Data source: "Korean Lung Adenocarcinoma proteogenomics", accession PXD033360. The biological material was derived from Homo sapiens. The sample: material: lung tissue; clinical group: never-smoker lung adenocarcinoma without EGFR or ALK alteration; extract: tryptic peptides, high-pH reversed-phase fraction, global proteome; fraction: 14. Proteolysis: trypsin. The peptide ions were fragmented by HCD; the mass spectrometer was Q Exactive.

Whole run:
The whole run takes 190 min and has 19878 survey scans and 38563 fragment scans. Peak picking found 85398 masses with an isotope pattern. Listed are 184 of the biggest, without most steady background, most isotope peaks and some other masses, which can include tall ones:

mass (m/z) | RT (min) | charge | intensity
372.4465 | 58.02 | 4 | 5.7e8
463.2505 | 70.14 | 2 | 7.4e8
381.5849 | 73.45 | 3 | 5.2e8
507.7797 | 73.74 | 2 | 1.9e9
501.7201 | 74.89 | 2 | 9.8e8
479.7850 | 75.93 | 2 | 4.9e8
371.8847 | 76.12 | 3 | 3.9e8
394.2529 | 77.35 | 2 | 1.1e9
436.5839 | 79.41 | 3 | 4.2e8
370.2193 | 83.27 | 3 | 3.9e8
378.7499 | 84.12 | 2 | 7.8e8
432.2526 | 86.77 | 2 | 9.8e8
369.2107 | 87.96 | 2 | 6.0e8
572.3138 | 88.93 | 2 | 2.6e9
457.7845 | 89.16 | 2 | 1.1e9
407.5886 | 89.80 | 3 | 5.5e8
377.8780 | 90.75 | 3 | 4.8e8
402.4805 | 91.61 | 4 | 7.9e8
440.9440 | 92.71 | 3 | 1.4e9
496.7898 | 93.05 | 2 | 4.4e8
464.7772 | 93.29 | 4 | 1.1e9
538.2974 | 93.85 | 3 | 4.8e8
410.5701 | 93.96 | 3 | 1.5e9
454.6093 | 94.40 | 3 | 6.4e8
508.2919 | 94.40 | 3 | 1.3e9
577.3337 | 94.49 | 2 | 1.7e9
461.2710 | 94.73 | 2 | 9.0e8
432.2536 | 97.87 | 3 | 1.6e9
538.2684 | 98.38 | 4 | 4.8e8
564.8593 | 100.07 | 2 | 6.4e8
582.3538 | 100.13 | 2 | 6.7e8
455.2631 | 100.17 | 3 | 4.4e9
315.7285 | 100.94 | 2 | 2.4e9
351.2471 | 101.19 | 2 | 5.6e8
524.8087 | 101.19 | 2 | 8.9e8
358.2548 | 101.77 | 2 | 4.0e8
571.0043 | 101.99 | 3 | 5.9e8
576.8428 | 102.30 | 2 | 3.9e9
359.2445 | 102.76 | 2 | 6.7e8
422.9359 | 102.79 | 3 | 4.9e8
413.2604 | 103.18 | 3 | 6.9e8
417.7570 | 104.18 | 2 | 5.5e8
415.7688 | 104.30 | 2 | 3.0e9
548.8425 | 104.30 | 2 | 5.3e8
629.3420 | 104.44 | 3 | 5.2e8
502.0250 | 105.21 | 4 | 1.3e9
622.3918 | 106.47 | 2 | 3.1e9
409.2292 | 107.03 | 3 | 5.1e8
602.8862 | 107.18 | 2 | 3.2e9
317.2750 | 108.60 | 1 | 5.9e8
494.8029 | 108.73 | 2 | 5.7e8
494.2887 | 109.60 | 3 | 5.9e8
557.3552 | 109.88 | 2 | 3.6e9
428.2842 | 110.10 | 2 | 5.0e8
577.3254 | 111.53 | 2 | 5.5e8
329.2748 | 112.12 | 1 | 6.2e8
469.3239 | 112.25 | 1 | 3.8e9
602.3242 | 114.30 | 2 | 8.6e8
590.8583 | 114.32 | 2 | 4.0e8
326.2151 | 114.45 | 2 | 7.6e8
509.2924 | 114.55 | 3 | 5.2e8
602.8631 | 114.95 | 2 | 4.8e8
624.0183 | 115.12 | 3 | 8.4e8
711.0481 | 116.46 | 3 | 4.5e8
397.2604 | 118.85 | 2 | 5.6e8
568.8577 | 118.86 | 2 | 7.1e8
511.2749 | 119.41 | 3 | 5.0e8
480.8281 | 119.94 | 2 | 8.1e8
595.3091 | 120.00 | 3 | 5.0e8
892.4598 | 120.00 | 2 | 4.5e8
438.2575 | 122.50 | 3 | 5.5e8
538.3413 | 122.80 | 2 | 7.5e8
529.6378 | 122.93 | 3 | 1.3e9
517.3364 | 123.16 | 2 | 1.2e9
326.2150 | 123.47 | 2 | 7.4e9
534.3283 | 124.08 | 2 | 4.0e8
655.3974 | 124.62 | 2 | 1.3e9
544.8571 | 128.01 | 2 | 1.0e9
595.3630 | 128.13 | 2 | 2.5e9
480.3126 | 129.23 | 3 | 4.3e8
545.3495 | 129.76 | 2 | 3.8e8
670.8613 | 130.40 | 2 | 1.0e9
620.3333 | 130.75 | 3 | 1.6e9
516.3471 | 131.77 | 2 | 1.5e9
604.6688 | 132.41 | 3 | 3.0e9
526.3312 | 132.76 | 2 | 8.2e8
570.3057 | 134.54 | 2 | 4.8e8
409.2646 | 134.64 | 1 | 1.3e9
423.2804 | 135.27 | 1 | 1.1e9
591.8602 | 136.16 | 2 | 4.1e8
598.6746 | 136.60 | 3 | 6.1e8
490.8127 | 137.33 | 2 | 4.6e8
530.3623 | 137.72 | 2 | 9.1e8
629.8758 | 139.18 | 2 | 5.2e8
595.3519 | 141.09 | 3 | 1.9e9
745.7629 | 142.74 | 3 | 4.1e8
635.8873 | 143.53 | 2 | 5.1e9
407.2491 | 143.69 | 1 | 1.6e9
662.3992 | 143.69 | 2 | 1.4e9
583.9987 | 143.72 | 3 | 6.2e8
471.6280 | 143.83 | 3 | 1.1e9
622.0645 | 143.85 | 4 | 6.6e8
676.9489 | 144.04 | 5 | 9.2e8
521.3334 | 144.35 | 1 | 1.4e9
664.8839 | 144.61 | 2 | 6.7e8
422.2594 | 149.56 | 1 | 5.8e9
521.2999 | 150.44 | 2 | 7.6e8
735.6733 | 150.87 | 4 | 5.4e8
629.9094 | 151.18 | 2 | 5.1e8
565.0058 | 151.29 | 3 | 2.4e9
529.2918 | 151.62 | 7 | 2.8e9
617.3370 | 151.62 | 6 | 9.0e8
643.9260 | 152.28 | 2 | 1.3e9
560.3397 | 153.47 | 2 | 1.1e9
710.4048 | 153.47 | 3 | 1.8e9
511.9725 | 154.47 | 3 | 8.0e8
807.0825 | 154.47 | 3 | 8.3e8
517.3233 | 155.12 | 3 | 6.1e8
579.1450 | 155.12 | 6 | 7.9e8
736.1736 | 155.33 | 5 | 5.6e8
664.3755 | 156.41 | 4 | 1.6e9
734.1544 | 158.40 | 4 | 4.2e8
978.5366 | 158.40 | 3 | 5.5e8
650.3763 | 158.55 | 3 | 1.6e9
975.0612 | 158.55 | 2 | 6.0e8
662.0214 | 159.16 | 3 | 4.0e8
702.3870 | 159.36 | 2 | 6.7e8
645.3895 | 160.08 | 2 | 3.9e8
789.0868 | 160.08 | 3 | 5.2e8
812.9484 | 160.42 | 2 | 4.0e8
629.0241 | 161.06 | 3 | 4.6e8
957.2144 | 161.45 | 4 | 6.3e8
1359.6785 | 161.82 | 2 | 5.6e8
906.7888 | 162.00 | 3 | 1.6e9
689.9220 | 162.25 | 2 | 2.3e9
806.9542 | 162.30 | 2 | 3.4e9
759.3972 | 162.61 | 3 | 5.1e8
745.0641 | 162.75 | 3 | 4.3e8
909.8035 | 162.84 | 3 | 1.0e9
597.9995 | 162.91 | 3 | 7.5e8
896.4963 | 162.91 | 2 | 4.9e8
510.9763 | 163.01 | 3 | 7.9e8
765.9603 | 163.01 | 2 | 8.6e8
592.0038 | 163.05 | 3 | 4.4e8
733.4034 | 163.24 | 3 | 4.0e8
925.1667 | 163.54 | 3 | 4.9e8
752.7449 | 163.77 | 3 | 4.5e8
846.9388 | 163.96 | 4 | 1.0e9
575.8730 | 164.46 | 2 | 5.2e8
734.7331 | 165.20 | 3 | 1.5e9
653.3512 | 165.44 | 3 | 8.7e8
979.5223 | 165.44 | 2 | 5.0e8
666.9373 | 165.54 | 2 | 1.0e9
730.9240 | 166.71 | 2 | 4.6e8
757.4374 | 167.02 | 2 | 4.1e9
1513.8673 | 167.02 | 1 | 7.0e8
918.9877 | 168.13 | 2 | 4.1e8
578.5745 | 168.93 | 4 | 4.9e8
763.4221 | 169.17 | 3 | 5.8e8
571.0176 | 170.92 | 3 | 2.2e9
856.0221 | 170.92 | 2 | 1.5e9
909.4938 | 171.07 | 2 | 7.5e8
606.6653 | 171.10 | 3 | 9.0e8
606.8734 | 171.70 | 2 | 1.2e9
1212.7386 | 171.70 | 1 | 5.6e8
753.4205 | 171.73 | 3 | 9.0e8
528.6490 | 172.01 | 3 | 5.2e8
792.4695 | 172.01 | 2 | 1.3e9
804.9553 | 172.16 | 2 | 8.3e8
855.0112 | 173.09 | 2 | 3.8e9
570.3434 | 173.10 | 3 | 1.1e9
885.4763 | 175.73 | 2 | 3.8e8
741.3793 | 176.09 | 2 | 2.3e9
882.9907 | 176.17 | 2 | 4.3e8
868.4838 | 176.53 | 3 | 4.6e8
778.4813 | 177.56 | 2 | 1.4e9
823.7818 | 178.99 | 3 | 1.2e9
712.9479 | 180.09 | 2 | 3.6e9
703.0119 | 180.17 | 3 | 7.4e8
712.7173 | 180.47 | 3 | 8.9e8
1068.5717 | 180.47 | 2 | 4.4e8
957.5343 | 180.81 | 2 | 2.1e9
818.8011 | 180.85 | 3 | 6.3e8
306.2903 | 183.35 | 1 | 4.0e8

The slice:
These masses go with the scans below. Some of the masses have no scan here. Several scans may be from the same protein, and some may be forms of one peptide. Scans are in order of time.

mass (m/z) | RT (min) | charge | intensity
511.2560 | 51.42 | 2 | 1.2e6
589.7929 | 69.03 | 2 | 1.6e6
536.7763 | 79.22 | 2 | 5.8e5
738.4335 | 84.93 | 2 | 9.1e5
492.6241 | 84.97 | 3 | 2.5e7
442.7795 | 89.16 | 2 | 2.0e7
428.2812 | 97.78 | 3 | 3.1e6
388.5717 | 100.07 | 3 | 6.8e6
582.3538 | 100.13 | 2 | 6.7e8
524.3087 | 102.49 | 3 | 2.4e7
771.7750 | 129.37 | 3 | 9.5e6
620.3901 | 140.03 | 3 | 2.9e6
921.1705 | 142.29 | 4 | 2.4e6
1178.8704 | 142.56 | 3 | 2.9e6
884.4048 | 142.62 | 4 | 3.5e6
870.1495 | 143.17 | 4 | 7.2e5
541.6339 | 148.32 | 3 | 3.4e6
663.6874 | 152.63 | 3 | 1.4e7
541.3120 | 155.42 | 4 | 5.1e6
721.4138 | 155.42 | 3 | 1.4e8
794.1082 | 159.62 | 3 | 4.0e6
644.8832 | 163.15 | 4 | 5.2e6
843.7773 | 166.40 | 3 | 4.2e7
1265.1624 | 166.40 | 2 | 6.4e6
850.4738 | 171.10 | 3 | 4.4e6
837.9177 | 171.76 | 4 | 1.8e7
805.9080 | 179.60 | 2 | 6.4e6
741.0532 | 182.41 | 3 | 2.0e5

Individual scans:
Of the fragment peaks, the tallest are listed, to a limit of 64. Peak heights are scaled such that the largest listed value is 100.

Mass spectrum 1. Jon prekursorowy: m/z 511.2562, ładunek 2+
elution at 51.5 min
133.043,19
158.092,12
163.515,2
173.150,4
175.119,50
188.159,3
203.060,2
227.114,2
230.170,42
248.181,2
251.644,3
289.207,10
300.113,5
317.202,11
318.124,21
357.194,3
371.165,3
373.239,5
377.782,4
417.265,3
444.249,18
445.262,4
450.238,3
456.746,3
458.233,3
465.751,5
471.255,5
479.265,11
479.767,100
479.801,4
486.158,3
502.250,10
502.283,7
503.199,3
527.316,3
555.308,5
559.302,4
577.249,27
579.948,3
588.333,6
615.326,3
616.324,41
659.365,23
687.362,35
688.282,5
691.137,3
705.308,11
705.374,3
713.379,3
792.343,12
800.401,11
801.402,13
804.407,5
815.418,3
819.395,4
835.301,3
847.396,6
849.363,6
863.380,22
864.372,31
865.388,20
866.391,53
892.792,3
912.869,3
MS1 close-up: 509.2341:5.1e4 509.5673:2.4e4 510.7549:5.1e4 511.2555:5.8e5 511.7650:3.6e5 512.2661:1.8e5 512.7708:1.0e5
Rank 1: [TMT6plex]-SQGGGAC[Carbamidomethyl]R
Certainty: 0.99
Protein: Latent-transforming growth factor beta-binding protein 3 (LTBP3, Q9NS15)
Peak assignments: {"133.043": "C(cam) immonium", "158.092": "y1-NH3", "175.119": "y1", "230.170": "intact tag", "289.207": "a1", "317.202": "b1", "318.124": "y2-NH3", "417.265": "a2", "445.262": "b2", "502.250": "prec-H2O^2+", "502.283": "b3", "503.199": "y5-NH3", "559.302": "b4", "577.249": "y6", "588.333": "a5", "616.324": "b5", "659.365": "a6", "687.362": "b6", "688.282": "y7-NH3", "705.308": "y7", "819.395": "a7", "847.396": "b7"}

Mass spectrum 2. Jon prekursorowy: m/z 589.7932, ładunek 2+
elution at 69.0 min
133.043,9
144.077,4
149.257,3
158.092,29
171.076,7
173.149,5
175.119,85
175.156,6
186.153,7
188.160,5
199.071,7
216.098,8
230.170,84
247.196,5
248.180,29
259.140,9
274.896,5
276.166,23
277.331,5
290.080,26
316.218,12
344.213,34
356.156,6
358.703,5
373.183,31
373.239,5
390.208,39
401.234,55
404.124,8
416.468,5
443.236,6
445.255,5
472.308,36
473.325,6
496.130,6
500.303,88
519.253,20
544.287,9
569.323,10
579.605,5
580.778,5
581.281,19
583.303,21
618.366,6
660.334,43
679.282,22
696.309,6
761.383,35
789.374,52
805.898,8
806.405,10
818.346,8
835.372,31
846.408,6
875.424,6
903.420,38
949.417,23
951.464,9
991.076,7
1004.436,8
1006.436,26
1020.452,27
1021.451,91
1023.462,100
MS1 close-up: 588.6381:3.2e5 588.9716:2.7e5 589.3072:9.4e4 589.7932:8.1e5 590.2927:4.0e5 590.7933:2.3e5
Rank 1: [TMT6plex]-NGVC[Carbamidomethyl]ENTR
Certainty: 0.99
Protein: Latent-transforming growth factor beta-binding protein 3 (LTBP3, Q9NS15)
Peak assignments: {"133.043": "C(cam) immonium", "158.092": "y1-NH3", "175.119": "y1", "216.098": "int NT", "230.170": "intact tag", "259.140": "y2-NH3", "276.166": "y2", "290.080": "int C[Carbamidomethyl]E", "316.218": "a1", "344.213": "b1", "373.183": "y3-NH3", "373.239": "a2", "390.208": "y3", "401.234": "b2", "404.124": "int C[Carbamidomethyl]EN", "472.308": "a3", "500.303": "b3", "519.253": "y4", "581.281": "prec-NH3^2+", "660.334": "b4", "679.282": "y5", "761.383": "a5", "789.374": "b5", "818.346": "y7-NH3", "835.372": "y7", "875.424": "a6", "903.420": "b6"}

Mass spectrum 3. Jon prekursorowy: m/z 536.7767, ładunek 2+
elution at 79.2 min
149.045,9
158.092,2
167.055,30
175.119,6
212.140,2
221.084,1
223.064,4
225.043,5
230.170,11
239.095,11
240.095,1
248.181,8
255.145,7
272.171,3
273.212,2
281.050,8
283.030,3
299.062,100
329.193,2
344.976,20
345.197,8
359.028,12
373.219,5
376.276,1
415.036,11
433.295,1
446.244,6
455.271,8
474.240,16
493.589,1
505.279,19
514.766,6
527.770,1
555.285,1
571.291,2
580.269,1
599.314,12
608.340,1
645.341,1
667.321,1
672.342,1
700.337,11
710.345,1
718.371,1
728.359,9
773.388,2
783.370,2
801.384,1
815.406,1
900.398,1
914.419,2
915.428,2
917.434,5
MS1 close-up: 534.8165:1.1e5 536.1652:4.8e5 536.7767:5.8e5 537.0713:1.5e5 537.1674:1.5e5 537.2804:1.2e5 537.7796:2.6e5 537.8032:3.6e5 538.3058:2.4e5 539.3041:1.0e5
Rank 1: [TMT6plex]-DEPETPR
Certainty: 0.99
Protein: Collagen alpha-1(VI) chain (COL6A1, P12109)
Peak assignments: {"158.092": "y1-NH3", "175.119": "y1", "230.170": "intact tag", "255.145": "y2-NH3", "272.171": "y2", "345.197": "b1", "373.219": "y3", "446.244": "a2", "474.240": "b2", "527.770": "prec-H2O^2+", "571.291": "b3", "599.314": "y5", "672.342": "a4", "700.337": "b4", "710.345": "y6-H2O", "728.359": "y6", "773.388": "a5", "783.370": "b5-H2O", "801.384": "b5"}

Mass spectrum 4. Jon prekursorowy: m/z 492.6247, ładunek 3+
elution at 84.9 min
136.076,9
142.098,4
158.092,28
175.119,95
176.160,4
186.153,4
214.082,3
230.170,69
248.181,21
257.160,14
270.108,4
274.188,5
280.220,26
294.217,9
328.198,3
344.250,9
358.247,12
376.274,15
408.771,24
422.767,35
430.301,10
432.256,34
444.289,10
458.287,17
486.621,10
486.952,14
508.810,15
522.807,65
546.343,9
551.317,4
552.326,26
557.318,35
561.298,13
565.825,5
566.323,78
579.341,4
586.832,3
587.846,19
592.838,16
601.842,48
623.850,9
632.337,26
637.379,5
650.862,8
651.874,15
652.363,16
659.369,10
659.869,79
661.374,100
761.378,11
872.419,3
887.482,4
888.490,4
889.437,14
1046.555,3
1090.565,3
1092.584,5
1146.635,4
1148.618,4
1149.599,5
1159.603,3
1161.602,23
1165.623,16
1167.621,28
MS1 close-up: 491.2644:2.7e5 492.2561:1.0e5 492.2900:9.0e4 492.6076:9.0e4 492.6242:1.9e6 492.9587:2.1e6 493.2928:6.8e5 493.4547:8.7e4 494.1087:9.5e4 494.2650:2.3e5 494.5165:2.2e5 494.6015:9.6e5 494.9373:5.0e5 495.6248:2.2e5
Rank 1: [TMT6plex]-K[TMT6plex]QEAESAVR
Certainty: 0.99
Protein: DnaJ homolog subfamily C member 11 (DNAJC11, Q9NVH1)
Peak assignments: {"158.092": "y1-NH3", "175.119": "y1", "230.170": "intact tag", "257.160": "y2-NH3", "274.188": "y2", "294.217": "b1^2+", "328.198": "y3-NH3", "358.247": "b2^2+", "422.767": "b3^2+", "432.256": "y4", "458.287": "b4^2+", "486.621": "prec-H2O^3+", "486.952": "prec-NH3^3+", "522.807": "b5^2+", "557.318": "b6-H2O^2+", "561.298": "y5", "566.323": "b6^2+", "592.838": "b7-H2O^2+", "601.842": "b7^2+", "632.337": "y6", "761.378": "y7", "872.419": "y8-NH3", "889.437": "y8"}

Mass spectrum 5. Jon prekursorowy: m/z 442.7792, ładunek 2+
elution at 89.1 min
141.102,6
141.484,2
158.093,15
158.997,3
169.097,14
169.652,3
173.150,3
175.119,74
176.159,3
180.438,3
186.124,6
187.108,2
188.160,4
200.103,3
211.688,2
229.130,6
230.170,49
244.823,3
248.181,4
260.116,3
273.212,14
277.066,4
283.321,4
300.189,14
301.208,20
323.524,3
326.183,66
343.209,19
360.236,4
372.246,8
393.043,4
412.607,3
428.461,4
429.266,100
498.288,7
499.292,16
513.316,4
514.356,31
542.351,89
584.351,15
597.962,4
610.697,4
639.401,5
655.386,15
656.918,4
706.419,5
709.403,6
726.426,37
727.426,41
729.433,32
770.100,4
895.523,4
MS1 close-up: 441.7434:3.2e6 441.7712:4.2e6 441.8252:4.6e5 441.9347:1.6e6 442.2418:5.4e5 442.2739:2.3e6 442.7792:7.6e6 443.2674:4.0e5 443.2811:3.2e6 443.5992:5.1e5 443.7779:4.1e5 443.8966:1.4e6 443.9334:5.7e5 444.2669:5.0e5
Rank 1: not identified

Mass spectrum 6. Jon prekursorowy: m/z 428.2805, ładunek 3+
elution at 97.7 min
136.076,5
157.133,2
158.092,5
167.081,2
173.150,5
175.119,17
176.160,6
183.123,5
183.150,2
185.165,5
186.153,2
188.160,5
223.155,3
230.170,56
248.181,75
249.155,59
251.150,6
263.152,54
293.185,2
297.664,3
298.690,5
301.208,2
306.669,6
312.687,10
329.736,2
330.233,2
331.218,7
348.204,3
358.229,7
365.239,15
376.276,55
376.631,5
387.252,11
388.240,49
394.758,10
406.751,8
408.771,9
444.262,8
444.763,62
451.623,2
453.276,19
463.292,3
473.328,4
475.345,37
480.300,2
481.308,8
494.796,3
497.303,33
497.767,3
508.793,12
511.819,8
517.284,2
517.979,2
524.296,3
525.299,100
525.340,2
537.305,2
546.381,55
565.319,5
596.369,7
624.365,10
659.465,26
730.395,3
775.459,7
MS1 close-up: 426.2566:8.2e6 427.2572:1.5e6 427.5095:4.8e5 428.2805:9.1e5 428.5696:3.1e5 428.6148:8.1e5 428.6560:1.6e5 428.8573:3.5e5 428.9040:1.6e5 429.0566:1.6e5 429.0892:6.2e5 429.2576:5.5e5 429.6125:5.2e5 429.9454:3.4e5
Rank 1: [TMT6plex]-TGHVIAVK[TMT6plex]
Certainty: 0.99
Protein: Dual specificity mitogen-activated protein kinase kinase 7 (MAP2K7, O14733)
Peak assignments: {"230.170": "intact tag", "263.152": "b3^2+", "312.687": "b4^2+", "330.233": "y4^2+", "331.218": "b1", "376.276": "y1", "388.240": "b2", "475.345": "y2", "497.303": "a3", "525.299": "b3", "546.381": "y3", "596.369": "a4", "624.365": "b4", "659.465": "y4"}

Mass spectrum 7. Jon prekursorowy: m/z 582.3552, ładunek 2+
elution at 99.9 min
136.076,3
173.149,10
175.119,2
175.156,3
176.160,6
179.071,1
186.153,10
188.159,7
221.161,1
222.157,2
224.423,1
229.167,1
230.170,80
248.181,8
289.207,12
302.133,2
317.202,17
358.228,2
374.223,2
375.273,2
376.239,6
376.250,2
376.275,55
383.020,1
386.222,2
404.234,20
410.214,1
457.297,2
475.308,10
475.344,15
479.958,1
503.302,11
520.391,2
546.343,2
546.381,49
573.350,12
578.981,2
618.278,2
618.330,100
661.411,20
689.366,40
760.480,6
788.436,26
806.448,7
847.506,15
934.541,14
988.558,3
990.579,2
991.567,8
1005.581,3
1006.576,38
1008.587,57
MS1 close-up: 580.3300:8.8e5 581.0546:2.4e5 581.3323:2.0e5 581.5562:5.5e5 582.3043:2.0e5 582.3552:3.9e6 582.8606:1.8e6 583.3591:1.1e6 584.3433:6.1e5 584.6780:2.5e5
Rank 1: [TMT6plex]-SSVDAVK[TMT6plex]
Certainty: 0.99
Protein: Collagen alpha-1(VI) chain (COL6A1, P12109)
Peak assignments: {"230.170": "intact tag", "289.207": "a1", "302.133": "int SVD", "317.202": "b1", "376.239": "a2", "376.275": "y1", "386.222": "b2-H2O", "404.234": "b2", "475.308": "a3", "475.344": "y2", "503.302": "b3", "546.381": "y3", "573.350": "prec-H2O^2+", "618.330": "b4", "661.411": "y4", "689.366": "b5", "760.480": "y5", "788.436": "b6", "847.506": "y6"}

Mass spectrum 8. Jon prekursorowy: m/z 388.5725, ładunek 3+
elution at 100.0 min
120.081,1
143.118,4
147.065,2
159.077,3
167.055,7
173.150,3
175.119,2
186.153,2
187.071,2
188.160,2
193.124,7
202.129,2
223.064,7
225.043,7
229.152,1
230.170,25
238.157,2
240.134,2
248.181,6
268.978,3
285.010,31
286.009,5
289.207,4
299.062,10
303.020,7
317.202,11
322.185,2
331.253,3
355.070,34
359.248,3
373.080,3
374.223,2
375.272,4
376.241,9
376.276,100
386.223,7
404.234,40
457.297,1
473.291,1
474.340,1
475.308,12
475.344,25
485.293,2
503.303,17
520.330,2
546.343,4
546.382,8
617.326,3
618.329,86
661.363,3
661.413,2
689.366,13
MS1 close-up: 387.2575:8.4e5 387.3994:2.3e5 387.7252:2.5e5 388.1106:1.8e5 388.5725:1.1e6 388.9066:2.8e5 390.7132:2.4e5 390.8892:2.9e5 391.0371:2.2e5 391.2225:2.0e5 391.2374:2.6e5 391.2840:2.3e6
The same neutral mass as scan 7, at another charge and at about the same time. The peaks in common include scan 7's b2, b3, b4, b5, y1, y2, y3 and y4.
Rank 1: [TMT6plex]-SSVDAVK[TMT6plex]
Certainty: 0.99
Protein: Collagen alpha-1(VI) chain (COL6A1, P12109)
Peak assignments: {"159.077": "int DA-CO", "187.071": "int DA", "230.170": "intact tag", "289.207": "a1", "317.202": "b1", "359.248": "y1-NH3", "376.241": "a2", "376.276": "y1", "386.223": "b2-H2O", "404.234": "b2", "475.308": "a3", "475.344": "y2", "485.293": "b3-H2O", "503.303": "b3", "546.382": "y3", "618.329": "b4", "661.413": "y4", "689.366": "b5"}

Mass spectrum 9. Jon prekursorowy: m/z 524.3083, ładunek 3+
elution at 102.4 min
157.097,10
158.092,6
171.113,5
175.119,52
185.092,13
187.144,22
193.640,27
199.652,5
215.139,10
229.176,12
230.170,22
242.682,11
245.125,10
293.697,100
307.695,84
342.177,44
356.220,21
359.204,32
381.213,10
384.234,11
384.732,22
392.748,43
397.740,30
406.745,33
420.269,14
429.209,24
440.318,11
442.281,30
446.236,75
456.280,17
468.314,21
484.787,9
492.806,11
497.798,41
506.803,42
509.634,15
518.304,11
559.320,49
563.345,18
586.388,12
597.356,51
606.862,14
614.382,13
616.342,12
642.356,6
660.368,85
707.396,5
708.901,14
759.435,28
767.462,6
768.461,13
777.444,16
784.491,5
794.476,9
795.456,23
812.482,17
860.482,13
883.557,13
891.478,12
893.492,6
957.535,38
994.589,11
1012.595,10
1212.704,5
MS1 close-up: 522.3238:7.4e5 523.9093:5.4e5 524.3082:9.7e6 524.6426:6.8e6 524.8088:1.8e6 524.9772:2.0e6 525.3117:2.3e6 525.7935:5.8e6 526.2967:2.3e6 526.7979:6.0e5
Rank 1: [TMT6plex]-RVEPTVTISPSR
Certainty: 0.99
Protein: HLA class II histocompatibility antigen, DQ beta 1 chain (HLA-DQB1, P01920)
Peak assignments: {"157.097": "int SP-CO", "158.092": "y1-NH3", "175.119": "y1", "185.092": "int SP", "187.144": "int TI-CO", "193.640": "b1^2+", "215.139": "int TI", "230.170": "intact tag", "245.125": "y2-NH3", "307.695": "b3^2+", "342.177": "y3-NH3", "356.220": "b4^2+", "359.204": "y3", "397.740": "b5-H2O^2+", "406.745": "b5^2+", "429.209": "y4-NH3", "446.236": "y4", "456.280": "b6^2+", "468.314": "b2-NH3", "497.798": "b7-H2O^2+", "506.803": "b7^2+", "518.304": "prec-H2O^3+", "559.320": "y5", "563.345": "b8^2+", "586.388": "a3", "597.356": "b3-NH3", "606.862": "b9^2+", "614.382": "b3", "642.356": "y6-H2O", "660.368": "y6", "759.435": "y7", "784.491": "a5", "794.476": "b5-H2O", "795.456": "b5-NH3", "812.482": "b5", "860.482": "y8", "957.535": "y9", "994.589": "b7-H2O", "1012.595": "b7", "1212.704": "b9"}

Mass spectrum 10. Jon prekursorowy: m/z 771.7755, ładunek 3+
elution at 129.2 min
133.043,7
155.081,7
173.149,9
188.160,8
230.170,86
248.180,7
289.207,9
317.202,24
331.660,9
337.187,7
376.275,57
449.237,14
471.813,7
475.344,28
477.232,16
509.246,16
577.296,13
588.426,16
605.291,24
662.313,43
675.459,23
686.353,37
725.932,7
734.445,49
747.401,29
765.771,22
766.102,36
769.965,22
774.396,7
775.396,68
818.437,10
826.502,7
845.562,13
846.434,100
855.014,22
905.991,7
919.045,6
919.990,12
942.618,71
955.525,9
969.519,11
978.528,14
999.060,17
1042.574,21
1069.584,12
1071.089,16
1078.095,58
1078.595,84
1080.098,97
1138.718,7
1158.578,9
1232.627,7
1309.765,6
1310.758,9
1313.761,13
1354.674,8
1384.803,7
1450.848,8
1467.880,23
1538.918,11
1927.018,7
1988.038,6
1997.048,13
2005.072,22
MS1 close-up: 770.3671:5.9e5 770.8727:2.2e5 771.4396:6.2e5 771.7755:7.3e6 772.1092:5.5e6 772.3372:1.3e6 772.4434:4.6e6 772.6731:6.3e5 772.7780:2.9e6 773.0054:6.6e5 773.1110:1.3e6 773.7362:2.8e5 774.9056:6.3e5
Rank 1: [TMT6plex]-SC[Carbamidomethyl]QGLAPSQGRPGLSLVK[TMT6plex]
Certainty: 0.99
Protein: Collagen alpha-1(VI) chain (COL6A1, P12109)
Peak assignments: {"133.043": "C(cam) immonium", "155.081": "int PG", "230.170": "intact tag", "289.207": "a1", "317.202": "b1", "376.275": "y1", "449.237": "a2", "471.813": "y7^2+", "475.344": "y2", "477.232": "b2", "577.296": "a3", "588.426": "y3", "605.291": "b3", "662.313": "b4", "675.459": "y4", "686.353": "b11^2+", "725.932": "y12-NH3^2+", "734.445": "y12^2+", "747.401": "a5", "765.771": "prec-H2O^3+", "766.102": "prec-NH3^3+", "769.965": "y13^2+", "775.396": "b5", "818.437": "a6", "826.502": "y14^2+", "845.562": "y6", "846.434": "b6", "855.014": "y15^2+", "919.045": "y16^2+", "919.990": "b16^2+", "942.618": "y7", "969.519": "b17^2+", "999.060": "y17^2+", "1138.718": "y9-NH3", "1158.578": "b9", "1354.674": "b11-NH3", "1450.848": "y12-NH3", "1467.880": "y12", "1538.918": "y13"}

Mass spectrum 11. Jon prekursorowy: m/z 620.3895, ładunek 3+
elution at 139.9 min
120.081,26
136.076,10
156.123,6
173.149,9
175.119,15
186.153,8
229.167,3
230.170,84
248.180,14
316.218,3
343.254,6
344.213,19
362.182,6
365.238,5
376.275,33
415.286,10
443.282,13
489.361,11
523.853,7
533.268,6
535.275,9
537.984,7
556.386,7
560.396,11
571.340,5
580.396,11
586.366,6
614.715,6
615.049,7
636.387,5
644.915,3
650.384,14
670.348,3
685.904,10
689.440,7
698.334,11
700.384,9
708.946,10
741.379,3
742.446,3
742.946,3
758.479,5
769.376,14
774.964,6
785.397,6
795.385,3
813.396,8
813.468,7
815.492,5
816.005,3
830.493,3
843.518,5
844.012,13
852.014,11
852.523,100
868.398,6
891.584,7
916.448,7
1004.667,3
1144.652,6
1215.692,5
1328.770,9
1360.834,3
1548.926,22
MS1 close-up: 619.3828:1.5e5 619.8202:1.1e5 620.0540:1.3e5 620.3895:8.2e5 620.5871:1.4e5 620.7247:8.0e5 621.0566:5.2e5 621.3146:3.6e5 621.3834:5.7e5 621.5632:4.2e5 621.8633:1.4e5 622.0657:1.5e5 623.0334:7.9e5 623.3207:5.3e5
Rank 1: [TMT6plex]-NVQELK[TMT6plex]EAIK[TMT6plex]
Certainty: 0.99
Protein: Collagen alpha-1(VI) chain (COL6A1, P12109)
Peak assignments: {"230.170": "intact tag", "316.218": "a1", "344.213": "b1", "376.275": "y1", "415.286": "a2", "443.282": "b2", "489.361": "y2", "523.853": "y5^2+", "560.396": "y3", "571.340": "b3", "580.396": "y6^2+", "614.715": "prec-NH3^3+", "615.049": "prec-NH3^3+ isotope", "644.915": "y7^2+", "650.384": "b7^2+", "685.904": "b8^2+", "689.440": "y4", "700.384": "b4", "708.946": "y8^2+", "742.446": "b9^2+", "742.946": "b9^2+ isotope", "758.479": "y9^2+", "813.468": "b5"}

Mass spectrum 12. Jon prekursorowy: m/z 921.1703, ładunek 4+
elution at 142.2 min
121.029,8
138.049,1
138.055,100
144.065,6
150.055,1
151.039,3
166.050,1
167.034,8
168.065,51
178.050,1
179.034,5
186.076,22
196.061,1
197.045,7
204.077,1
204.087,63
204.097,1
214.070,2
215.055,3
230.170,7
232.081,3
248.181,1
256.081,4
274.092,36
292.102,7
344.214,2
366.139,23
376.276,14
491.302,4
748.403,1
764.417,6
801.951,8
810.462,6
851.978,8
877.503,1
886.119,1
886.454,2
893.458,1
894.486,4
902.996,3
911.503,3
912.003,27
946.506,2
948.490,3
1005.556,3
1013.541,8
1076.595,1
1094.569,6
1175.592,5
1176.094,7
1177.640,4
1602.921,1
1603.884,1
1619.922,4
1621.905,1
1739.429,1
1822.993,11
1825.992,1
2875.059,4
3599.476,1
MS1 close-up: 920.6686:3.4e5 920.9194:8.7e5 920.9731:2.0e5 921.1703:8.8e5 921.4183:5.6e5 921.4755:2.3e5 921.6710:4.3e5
Rank 1: [TMT6plex]-NVTAQIC[Carbamidomethyl]IDK[TMT6plex] plus an N-glycan near 2061 Da; its composition is open, taking the precursor as the M+1 isotope peak
Certainty: 0.90
Protein: Collagen alpha-1(VI) chain (COL6A1, P12109)
Peak assignments: {"138.055": "oxonium HexNAc fragment", "144.065": "oxonium HexNAc fragment", "168.065": "oxonium HexNAc-2H2O", "186.076": "oxonium HexNAc-H2O", "204.087": "oxonium HexNAc", "230.170": "intact tag", "344.214": "b1", "366.139": "oxonium HexHexNAc", "376.276": "y1", "491.302": "y2", "764.417": "y4", "810.462": "Y0^2+", "877.503": "y5", "912.003": "Y1^2+", "1005.556": "y6", "1013.541": "Y2^2+", "1076.595": "y7", "1094.569": "Y3^2+", "1175.592": "Y4^2+", "1176.094": "Y4^2+ isotope", "1177.640": "y8", "1619.922": "Y0", "1822.993": "Y1"}

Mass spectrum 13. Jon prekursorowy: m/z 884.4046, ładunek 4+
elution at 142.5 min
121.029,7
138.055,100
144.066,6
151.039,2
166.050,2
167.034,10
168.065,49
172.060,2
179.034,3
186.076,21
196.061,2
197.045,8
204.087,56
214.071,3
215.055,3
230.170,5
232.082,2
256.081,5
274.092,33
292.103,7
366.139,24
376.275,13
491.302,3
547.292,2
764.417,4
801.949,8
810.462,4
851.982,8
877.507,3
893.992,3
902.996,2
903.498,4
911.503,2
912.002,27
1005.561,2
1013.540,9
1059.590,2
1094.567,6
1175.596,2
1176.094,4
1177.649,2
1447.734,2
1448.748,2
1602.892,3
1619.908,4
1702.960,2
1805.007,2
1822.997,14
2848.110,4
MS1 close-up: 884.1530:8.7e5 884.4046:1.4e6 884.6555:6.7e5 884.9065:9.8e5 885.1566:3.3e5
Rank 1: [TMT6plex]-N[Glycan:HexNAc4Hex5NeuAc1]VTAQIC[Carbamidomethyl]IDK[TMT6plex] via the M+1 peak
Certainty: 0.90
Protein: Collagen alpha-1(VI) chain (COL6A1, P12109)
Peak assignments: {"138.055": "oxonium HexNAc fragment", "144.066": "oxonium HexNAc fragment", "168.065": "oxonium HexNAc-2H2O", "186.076": "oxonium HexNAc-H2O", "204.087": "oxonium HexNAc", "230.170": "intact tag", "274.092": "oxonium NeuAc-H2O", "292.103": "oxonium NeuAc", "366.139": "oxonium HexHexNAc", "376.275": "y1", "491.302": "y2", "764.417": "y4", "810.462": "Y0^2+", "877.507": "y5", "912.002": "Y1^2+", "1005.561": "y6", "1013.540": "Y2^2+", "1094.567": "Y3^2+", "1175.596": "Y4^2+", "1176.094": "Y4^2+ isotope", "1177.649": "y8", "1619.908": "Y0", "1822.997": "Y1"}

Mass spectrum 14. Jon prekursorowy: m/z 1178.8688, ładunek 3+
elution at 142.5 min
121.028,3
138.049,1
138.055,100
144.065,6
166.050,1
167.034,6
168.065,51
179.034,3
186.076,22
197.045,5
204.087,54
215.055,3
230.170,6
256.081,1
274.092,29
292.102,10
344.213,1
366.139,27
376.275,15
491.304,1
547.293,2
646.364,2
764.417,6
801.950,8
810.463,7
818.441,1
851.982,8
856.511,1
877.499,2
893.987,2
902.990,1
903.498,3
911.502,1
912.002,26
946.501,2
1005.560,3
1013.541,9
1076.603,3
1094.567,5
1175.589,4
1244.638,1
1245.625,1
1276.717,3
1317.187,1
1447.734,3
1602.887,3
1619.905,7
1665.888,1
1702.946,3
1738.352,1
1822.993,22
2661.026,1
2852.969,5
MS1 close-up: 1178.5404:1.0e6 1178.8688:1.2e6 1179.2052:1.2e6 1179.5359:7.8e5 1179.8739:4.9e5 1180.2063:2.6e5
Rank 1: [TMT6plex]-N[Glycan:HexNAc4Hex5NeuAc1]VTAQIC[Carbamidomethyl]IDK[TMT6plex] via the M+1 peak
Certainty: 0.90
Protein: Collagen alpha-1(VI) chain (COL6A1, P12109)
Peak assignments: {"138.055": "oxonium HexNAc fragment", "144.065": "oxonium HexNAc fragment", "168.065": "oxonium HexNAc-2H2O", "186.076": "oxonium HexNAc-H2O", "204.087": "oxonium HexNAc", "230.170": "intact tag", "274.092": "oxonium NeuAc-H2O", "292.102": "oxonium NeuAc", "344.213": "b1", "366.139": "oxonium HexHexNAc", "376.275": "y1", "491.304": "y2", "764.417": "y4", "810.463": "Y0^2+", "856.511": "b6", "877.499": "y5", "912.002": "Y1^2+", "1005.560": "y6", "1013.541": "Y2^2+", "1076.603": "y7", "1094.567": "Y3^2+", "1175.589": "Y4^2+", "1244.638": "b9", "1276.717": "y9", "1619.905": "Y0", "1822.993": "Y1"}

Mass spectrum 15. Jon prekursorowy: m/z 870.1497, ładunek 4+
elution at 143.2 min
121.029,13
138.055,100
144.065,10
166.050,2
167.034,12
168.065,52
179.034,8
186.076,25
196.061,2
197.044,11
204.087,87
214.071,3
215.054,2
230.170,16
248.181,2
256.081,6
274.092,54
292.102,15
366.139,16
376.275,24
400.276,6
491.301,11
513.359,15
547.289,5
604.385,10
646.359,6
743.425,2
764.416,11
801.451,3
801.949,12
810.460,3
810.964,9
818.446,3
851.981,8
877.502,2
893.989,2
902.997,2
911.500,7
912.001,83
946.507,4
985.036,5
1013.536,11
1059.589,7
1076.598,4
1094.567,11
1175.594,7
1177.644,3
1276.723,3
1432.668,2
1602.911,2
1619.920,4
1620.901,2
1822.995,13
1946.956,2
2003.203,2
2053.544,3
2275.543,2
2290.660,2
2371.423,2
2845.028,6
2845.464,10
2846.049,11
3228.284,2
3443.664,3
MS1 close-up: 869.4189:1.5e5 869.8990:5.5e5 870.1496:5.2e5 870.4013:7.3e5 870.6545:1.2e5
Rank 1: [TMT6plex]-N[Glycan:HexNAc3Hex5Fuc1NeuAc1]VTAQIC[Carbamidomethyl]IDK[TMT6plex] via the M+1 peak
Certainty: 0.90
Protein: Collagen alpha-1(VI) chain (COL6A1, P12109)
Peak assignments: {"138.055": "oxonium HexNAc fragment", "144.065": "oxonium HexNAc fragment", "168.065": "oxonium HexNAc-2H2O", "186.076": "oxonium HexNAc-H2O", "204.087": "oxonium HexNAc", "230.170": "intact tag", "274.092": "oxonium NeuAc-H2O", "292.102": "oxonium NeuAc", "366.139": "oxonium HexHexNAc", "376.275": "y1", "491.301": "y2", "604.385": "y3", "743.425": "b5", "764.416": "y4", "810.460": "Y0^2+", "810.964": "Y0^2+ isotope", "877.502": "y5", "912.001": "Y1^2+", "985.036": "Y1+Fuc^2+", "1013.536": "Y2^2+", "1076.598": "y7", "1094.567": "Y3^2+", "1175.594": "Y4^2+", "1177.644": "y8", "1276.723": "y9", "1619.920": "Y0", "1822.995": "Y1"}

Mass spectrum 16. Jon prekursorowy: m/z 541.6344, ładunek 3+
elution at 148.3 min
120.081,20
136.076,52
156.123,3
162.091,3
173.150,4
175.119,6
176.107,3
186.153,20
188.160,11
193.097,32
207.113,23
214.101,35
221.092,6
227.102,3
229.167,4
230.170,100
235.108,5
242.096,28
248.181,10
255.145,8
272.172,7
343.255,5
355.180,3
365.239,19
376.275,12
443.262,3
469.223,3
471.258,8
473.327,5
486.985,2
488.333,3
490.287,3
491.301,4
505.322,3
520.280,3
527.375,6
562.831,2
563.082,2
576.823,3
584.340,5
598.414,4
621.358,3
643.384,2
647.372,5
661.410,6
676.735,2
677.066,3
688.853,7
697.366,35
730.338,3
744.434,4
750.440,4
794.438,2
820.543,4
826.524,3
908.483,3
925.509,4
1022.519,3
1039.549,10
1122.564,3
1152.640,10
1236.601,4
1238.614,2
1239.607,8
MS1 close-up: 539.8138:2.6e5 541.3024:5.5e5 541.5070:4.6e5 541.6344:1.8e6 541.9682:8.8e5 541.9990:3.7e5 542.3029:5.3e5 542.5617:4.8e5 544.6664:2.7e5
Rank 1: unidentified

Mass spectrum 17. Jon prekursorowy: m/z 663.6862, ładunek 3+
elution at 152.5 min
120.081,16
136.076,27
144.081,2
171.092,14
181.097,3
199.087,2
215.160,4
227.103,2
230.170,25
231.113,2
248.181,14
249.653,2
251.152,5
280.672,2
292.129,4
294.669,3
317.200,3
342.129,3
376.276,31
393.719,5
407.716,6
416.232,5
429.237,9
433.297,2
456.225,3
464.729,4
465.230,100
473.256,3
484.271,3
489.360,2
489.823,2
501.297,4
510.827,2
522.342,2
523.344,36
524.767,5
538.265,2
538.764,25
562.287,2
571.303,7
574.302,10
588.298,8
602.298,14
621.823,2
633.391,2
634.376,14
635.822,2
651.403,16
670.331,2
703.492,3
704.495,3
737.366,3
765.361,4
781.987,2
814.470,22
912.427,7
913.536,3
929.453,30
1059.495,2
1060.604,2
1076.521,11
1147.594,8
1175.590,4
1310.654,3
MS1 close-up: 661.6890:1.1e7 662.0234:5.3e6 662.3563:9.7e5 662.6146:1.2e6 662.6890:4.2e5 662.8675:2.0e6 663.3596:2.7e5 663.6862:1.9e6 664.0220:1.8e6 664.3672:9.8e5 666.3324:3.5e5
Rank 1: [TMT6plex]-RDSPEDFVYQFK[TMT6plex]
Certainty: 0.99
Protein: HLA class II histocompatibility antigen, DQ beta 1 chain (HLA-DQB1, P01920)
Peak assignments: {"120.081": "F immonium", "136.076": "Y immonium", "227.103": "int PE", "230.170": "intact tag", "251.152": "b2^2+", "292.129": "int YQ", "294.669": "b3^2+", "342.129": "int PED", "376.276": "y1", "407.716": "b5^2+", "456.225": "b6-H2O^2+", "465.230": "b6^2+", "484.271": "b2-NH3", "501.297": "b2", "523.344": "y2", "538.265": "int FVYQ", "538.764": "b7^2+", "571.303": "b3-NH3", "588.298": "b8^2+", "633.391": "y3-H2O", "634.376": "y3-NH3", "651.403": "y3", "814.470": "y4", "912.427": "b6-NH3", "913.536": "y5", "929.453": "b6", "1059.495": "b7-NH3", "1060.604": "y6", "1076.521": "b7", "1147.594": "a8", "1175.590": "b8"}

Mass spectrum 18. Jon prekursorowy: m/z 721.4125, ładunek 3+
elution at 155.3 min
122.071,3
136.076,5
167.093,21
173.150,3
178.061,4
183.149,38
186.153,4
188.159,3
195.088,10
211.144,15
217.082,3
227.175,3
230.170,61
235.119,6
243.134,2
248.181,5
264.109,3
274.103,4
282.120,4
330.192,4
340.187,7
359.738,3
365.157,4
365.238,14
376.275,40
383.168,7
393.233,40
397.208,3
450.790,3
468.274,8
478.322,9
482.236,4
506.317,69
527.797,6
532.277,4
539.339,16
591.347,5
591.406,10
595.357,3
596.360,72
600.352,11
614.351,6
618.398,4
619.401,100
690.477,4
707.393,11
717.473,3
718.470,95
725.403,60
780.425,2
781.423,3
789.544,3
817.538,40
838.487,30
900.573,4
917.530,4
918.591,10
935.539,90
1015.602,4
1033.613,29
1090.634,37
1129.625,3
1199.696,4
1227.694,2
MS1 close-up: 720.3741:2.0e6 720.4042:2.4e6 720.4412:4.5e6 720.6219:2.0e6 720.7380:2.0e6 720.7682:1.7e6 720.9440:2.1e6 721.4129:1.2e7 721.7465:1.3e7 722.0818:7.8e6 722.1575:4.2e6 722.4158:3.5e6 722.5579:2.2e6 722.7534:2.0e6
Rank 1: [TMT6plex]-YLIVVTDGHPLEGYK[TMT6plex]
Certainty: 0.99
Protein: Collagen alpha-1(VI) chain (COL6A1, P12109)
Peak assignments: {"136.076": "Y immonium", "167.093": "int GH-CO", "183.149": "int PL-CO", "195.088": "int GH", "211.144": "int PL", "217.082": "int TD", "227.175": "int LI", "230.170": "intact tag", "235.119": "int HP", "243.134": "int LE", "274.103": "int TDG", "340.187": "int PLE", "365.238": "a1", "376.275": "y1", "393.233": "b1", "397.208": "int PLEG", "468.274": "y6^2+", "478.322": "a2", "506.317": "b2", "527.797": "y7-H2O^2+", "539.339": "y2", "591.406": "a3", "596.360": "y3", "614.351": "b9^2+", "619.401": "b3", "690.477": "a4", "707.393": "y4-H2O", "718.470": "b4", "725.403": "y4", "789.544": "a5", "817.538": "b5", "838.487": "y5", "900.573": "b6-H2O", "917.530": "y6-H2O", "918.591": "b6", "935.539": "y6", "1015.602": "b7-H2O", "1033.613": "b7", "1090.634": "b8", "1129.625": "y8", "1199.696": "a9", "1227.694": "b9"}

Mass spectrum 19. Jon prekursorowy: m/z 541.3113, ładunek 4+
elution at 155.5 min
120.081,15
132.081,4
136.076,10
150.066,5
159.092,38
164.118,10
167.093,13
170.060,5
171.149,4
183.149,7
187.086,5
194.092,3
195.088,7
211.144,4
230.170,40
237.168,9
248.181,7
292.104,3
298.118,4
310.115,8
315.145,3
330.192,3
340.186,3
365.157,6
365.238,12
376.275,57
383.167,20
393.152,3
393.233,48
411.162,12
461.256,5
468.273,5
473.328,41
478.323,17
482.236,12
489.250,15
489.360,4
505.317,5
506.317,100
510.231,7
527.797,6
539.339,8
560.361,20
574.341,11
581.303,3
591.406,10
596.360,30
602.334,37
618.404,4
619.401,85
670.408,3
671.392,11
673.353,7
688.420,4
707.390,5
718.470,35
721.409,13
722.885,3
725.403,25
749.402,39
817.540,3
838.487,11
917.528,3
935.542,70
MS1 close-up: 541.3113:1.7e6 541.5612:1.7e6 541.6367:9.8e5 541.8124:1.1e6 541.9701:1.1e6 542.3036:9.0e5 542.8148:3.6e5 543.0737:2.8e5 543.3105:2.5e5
The same neutral mass as scan 18, in a different charge state and at about the same time. The peaks in common include that scan's b5, y1, y2, y3, y4, y5, y6 and y6^2+.
Rank 1: [TMT6plex]-YLIVVTDGHPLEGYK[TMT6plex]
Certainty: 0.99
Protein: Collagen alpha-1(VI) chain (COL6A1, P12109)
Peak assignments: {"136.076": "Y immonium", "167.093": "int GH-CO", "183.149": "int PL-CO", "195.088": "int GH", "211.144": "int PL", "230.170": "intact tag", "310.115": "int DGH", "340.186": "int PLE", "365.238": "a1", "376.275": "y1", "393.233": "b1", "411.162": "int TDGH", "468.273": "y6^2+", "478.323": "a2", "506.317": "b2", "527.797": "y7-H2O^2+", "539.339": "y2", "591.406": "a3", "596.360": "y3", "619.401": "b3", "673.353": "y10^2+", "707.390": "y4-H2O", "718.470": "b4", "721.409": "prec^3+", "722.885": "y11^2+", "725.403": "y4", "817.540": "b5", "838.487": "y5", "917.528": "y6-H2O", "935.542": "y6"}
Further peaks fit a co-eluting peptide: [TMT6plex]-DGSLFWQSPK[TMT6plex] (3+), giving y2 473.328, b3 489.250, y3 560.361, b4 602.334, y4 688.420, b5 749.402

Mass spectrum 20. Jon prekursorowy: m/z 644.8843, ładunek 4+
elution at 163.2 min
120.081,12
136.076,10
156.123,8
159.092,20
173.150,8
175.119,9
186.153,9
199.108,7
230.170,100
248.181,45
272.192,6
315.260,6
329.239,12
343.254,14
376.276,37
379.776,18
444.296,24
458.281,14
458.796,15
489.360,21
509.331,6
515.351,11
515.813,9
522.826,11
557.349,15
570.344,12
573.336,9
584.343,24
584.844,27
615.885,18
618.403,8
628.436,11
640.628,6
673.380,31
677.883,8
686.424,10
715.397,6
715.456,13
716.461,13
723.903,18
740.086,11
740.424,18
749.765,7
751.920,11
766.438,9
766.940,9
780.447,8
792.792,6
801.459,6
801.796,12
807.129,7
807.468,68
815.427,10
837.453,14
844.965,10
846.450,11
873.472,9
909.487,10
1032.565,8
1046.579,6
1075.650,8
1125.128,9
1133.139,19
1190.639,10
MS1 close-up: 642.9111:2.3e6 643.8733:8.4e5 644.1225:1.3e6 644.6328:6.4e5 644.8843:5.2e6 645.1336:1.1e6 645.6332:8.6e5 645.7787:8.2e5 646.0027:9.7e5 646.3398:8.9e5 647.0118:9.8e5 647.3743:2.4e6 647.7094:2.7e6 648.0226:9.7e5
Rank 1: [TMT6plex]-VTK[TMT6plex]EQWDTIEELIRK[TMT6plex] via the M+1 peak
Certainty: 0.99
Protein: 2,4-dienoyl-CoA reductase [(3E)-enoyl-CoA-producing], mitochondrial (DECR1, Q16698)
Peak assignments: {"159.092": "W immonium", "230.170": "intact tag", "329.239": "b1", "376.276": "y1", "379.776": "y4^2+", "444.296": "y5^2+", "458.796": "b4^2+", "515.351": "y2-NH3", "522.826": "b5^2+", "615.885": "y8^2+", "628.436": "y3-NH3", "673.380": "b7^2+", "715.397": "b8-NH3^2+", "723.903": "b8^2+", "749.765": "y14^3+", "766.438": "y10^2+", "766.940": "y10^2+ isotope", "780.447": "b9^2+", "844.965": "b10^2+", "909.487": "b11^2+"}

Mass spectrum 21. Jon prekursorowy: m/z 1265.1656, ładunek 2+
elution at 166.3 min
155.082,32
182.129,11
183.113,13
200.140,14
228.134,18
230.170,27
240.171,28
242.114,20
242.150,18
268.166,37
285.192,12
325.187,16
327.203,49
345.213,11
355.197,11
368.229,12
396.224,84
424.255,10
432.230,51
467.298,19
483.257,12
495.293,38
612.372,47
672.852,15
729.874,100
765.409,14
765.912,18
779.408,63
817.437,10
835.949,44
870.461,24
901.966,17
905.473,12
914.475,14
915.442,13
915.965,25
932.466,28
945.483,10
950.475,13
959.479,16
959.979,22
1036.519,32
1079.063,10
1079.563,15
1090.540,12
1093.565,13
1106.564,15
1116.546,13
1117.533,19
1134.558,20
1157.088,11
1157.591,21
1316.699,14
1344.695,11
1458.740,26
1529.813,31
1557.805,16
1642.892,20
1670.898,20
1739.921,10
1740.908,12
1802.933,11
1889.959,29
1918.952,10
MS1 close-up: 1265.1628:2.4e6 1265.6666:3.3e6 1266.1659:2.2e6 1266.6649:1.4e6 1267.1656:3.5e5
Rank 1: [TMT6plex]-SDTQRDTTPLNVLC[Carbamidomethyl]SPGIQVV
Certainty: 0.99
Protein: Collagen alpha-1(VI) chain (COL6A1, P12109)
Peak assignments: {"155.082": "int PG", "200.140": "int LN-CO", "228.134": "int LN", "230.170": "intact tag", "242.114": "int SPG", "242.150": "int IQ", "268.166": "int PGI", "325.187": "int PLN", "327.203": "y3-H2O", "345.213": "y3", "355.197": "int SPGI", "396.224": "int PGIQ", "424.255": "int PLNV", "432.230": "b2", "495.293": "int PGIQV", "612.372": "y6", "672.852": "b10^2+", "729.874": "b11^2+", "779.408": "b12^2+", "817.437": "b5", "835.949": "b13^2+", "915.442": "b6-NH3", "915.965": "b14^2+", "932.466": "b6", "950.475": "b15-H2O^2+", "959.479": "b15^2+", "959.979": "b15^2+ isotope", "1036.519": "b17^2+", "1106.564": "a8", "1116.546": "b8-H2O", "1117.533": "b8-NH3", "1134.558": "b8", "1157.088": "b19^2+", "1157.591": "b19^2+ isotope", "1316.699": "a10", "1344.695": "b10", "1458.740": "b11", "1529.813": "a12", "1557.805": "b12", "1642.892": "a13", "1670.898": "b13"}

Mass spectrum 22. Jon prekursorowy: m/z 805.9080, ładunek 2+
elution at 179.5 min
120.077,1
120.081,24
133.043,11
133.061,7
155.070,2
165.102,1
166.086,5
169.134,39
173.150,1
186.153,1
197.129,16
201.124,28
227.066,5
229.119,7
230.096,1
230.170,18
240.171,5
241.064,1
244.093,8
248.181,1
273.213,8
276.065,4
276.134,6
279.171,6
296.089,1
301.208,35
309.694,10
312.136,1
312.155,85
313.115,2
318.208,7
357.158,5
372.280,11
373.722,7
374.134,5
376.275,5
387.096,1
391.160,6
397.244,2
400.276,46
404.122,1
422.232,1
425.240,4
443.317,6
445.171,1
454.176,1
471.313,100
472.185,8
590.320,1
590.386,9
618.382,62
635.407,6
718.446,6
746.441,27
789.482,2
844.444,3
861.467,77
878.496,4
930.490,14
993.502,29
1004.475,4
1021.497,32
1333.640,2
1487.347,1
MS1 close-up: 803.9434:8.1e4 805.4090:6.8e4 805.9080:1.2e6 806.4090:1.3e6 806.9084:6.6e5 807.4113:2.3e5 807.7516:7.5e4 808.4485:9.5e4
Rank 1: [TMT6plex]-AVAFQDC[Carbamidomethyl]PVDLF
Certainty: 0.99
Protein: Collagen alpha-1(VI) chain (COL6A1, P12109)
Peak assignments: {"120.081": "F immonium", "133.043": "C(cam) immonium", "166.086": "y1", "169.134": "int PV-CO", "197.129": "int PV", "201.124": "int DL-CO", "229.119": "int DL", "230.170": "intact tag", "244.093": "int QD", "273.213": "a1", "276.065": "int DC[Carbamidomethyl]", "276.134": "int FQ", "279.171": "y2", "301.208": "b1", "312.155": "int PVD", "357.158": "int C[Carbamidomethyl]PV", "372.280": "a2", "391.160": "int FQD", "400.276": "b2", "404.122": "int QDC[Carbamidomethyl]", "425.240": "int PVDL", "443.317": "a3", "471.313": "b3", "472.185": "int DC[Carbamidomethyl]PV", "590.320": "y5", "590.386": "a4", "618.382": "b4", "718.446": "a5", "746.441": "b5", "844.444": "b6-NH3", "861.467": "b6", "993.502": "a7", "1004.475": "b7-NH3", "1021.497": "b7"}

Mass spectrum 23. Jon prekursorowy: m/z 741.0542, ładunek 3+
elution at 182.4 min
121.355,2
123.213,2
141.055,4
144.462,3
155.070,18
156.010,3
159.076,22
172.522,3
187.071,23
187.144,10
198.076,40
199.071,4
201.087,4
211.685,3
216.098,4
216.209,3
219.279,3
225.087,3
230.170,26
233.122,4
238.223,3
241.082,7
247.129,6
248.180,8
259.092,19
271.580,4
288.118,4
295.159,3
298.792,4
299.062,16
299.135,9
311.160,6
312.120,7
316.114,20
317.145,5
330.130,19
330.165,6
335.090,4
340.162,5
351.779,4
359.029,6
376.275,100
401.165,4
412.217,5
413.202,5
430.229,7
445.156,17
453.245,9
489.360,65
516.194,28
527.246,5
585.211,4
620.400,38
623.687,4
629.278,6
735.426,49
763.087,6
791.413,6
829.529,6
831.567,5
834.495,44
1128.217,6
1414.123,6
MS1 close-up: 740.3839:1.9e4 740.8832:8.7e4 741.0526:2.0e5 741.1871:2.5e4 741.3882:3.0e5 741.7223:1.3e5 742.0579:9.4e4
Rank 1: DAEEAISQTIDTIVDMIK[TMT6plex]
Certainty: 0.99
Protein: Collagen alpha-1(VI) chain (COL6A1, P12109)
Peak assignments: {"159.076": "a2", "187.071": "b2", "201.087": "int AE", "216.098": "int SQ", "230.170": "intact tag", "241.082": "int EE-H2O", "259.092": "int EE", "288.118": "a3", "299.135": "int SQT-H2O", "312.120": "int AEE-H2O", "316.114": "b3", "317.145": "int SQT", "330.130": "int AEE", "330.165": "int TID", "376.275": "y1", "401.165": "int AEEA", "430.229": "int ISQT", "445.156": "b4", "489.360": "y2", "516.194": "b5", "620.400": "y3", "629.278": "b6", "735.426": "y4", "834.495": "y5"}

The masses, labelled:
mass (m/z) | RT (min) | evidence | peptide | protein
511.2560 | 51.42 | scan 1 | [TMT6plex]-SQGGGAC[Carbamidomethyl]R | LTBP3
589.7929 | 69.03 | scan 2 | [TMT6plex]-NGVC[Carbamidomethyl]ENTR | LTBP3
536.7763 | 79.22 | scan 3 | [TMT6plex]-DEPETPR | COL6A1
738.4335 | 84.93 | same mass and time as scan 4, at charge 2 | [TMT6plex]-K[TMT6plex]QEAESAVR | DNAJC11
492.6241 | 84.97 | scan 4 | [TMT6plex]-K[TMT6plex]QEAESAVR | DNAJC11
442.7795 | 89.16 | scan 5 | not assigned | -
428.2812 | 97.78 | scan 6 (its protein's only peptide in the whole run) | [TMT6plex]-TGHVIAVK[TMT6plex] | MAP2K7 (rests on one peptide)
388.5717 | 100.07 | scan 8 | [TMT6plex]-SSVDAVK[TMT6plex] | COL6A1
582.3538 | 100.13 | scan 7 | [TMT6plex]-SSVDAVK[TMT6plex] | COL6A1
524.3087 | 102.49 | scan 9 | [TMT6plex]-RVEPTVTISPSR | HLA-DQB1
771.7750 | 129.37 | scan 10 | [TMT6plex]-SC[Carbamidomethyl]QGLAPSQGRPGLSLVK[TMT6plex] | COL6A1
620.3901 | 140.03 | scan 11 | [TMT6plex]-NVQELK[TMT6plex]EAIK[TMT6plex] | COL6A1
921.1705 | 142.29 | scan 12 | [TMT6plex]-NVTAQIC[Carbamidomethyl]IDK[TMT6plex] plus an N-glycan near 2061 Da; its composition is open, taking the precursor as the M+1 isotope peak | COL6A1
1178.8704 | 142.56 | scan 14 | [TMT6plex]-N[Glycan:HexNAc4Hex5NeuAc1]VTAQIC[Carbamidomethyl]IDK[TMT6plex] via the M+1 peak | COL6A1
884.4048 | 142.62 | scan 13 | [TMT6plex]-N[Glycan:HexNAc4Hex5NeuAc1]VTAQIC[Carbamidomethyl]IDK[TMT6plex] via the M+1 peak | COL6A1
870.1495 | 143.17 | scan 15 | [TMT6plex]-N[Glycan:HexNAc3Hex5Fuc1NeuAc1]VTAQIC[Carbamidomethyl]IDK[TMT6plex] via the M+1 peak | COL6A1
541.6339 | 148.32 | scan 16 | not assigned | -
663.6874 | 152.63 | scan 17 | [TMT6plex]-RDSPEDFVYQFK[TMT6plex] | HLA-DQB1
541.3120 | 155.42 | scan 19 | [TMT6plex]-YLIVVTDGHPLEGYK[TMT6plex] | COL6A1
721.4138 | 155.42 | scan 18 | [TMT6plex]-YLIVVTDGHPLEGYK[TMT6plex] | COL6A1
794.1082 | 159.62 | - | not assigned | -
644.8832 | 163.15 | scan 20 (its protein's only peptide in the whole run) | [TMT6plex]-VTK[TMT6plex]EQWDTIEELIRK[TMT6plex] via the M+1 peak | DECR1 (rests on one peptide)
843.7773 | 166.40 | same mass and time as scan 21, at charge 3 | [TMT6plex]-SDTQRDTTPLNVLC[Carbamidomethyl]SPGIQVV | COL6A1
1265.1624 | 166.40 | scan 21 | [TMT6plex]-SDTQRDTTPLNVLC[Carbamidomethyl]SPGIQVV | COL6A1
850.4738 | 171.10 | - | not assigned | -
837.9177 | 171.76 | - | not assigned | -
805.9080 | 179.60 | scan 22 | [TMT6plex]-AVAFQDC[Carbamidomethyl]PVDLF | COL6A1
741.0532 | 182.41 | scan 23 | DAEEAISQTIDTIVDMIK[TMT6plex] | COL6A1

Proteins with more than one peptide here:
- Scans 1 and 2: 2 peptides of Latent-transforming growth factor beta-binding protein 3 (LTBP3, Q9NS15). These scans cover residues 736-743 and 1048-1055 of its 1303 residues.
- Scans 3, 7, 8, 10, 11, 12, 13, 14, 15, 18, 19, 21, 22 and 23: 9 peptides of Collagen alpha-1(VI) chain (COL6A1, P12109). These scans cover residues 21-39, 115-121, 152-166, 223-240, 683-692, 732-752, 773-790 and 804-813 of its 1028 residues.
- Scans 9 and 17: 2 peptides of HLA class II histocompatibility antigen, DQ beta 1 chain (HLA-DQB1, P01920). These scans cover residues 33-44 and 126-137 of its 261 residues.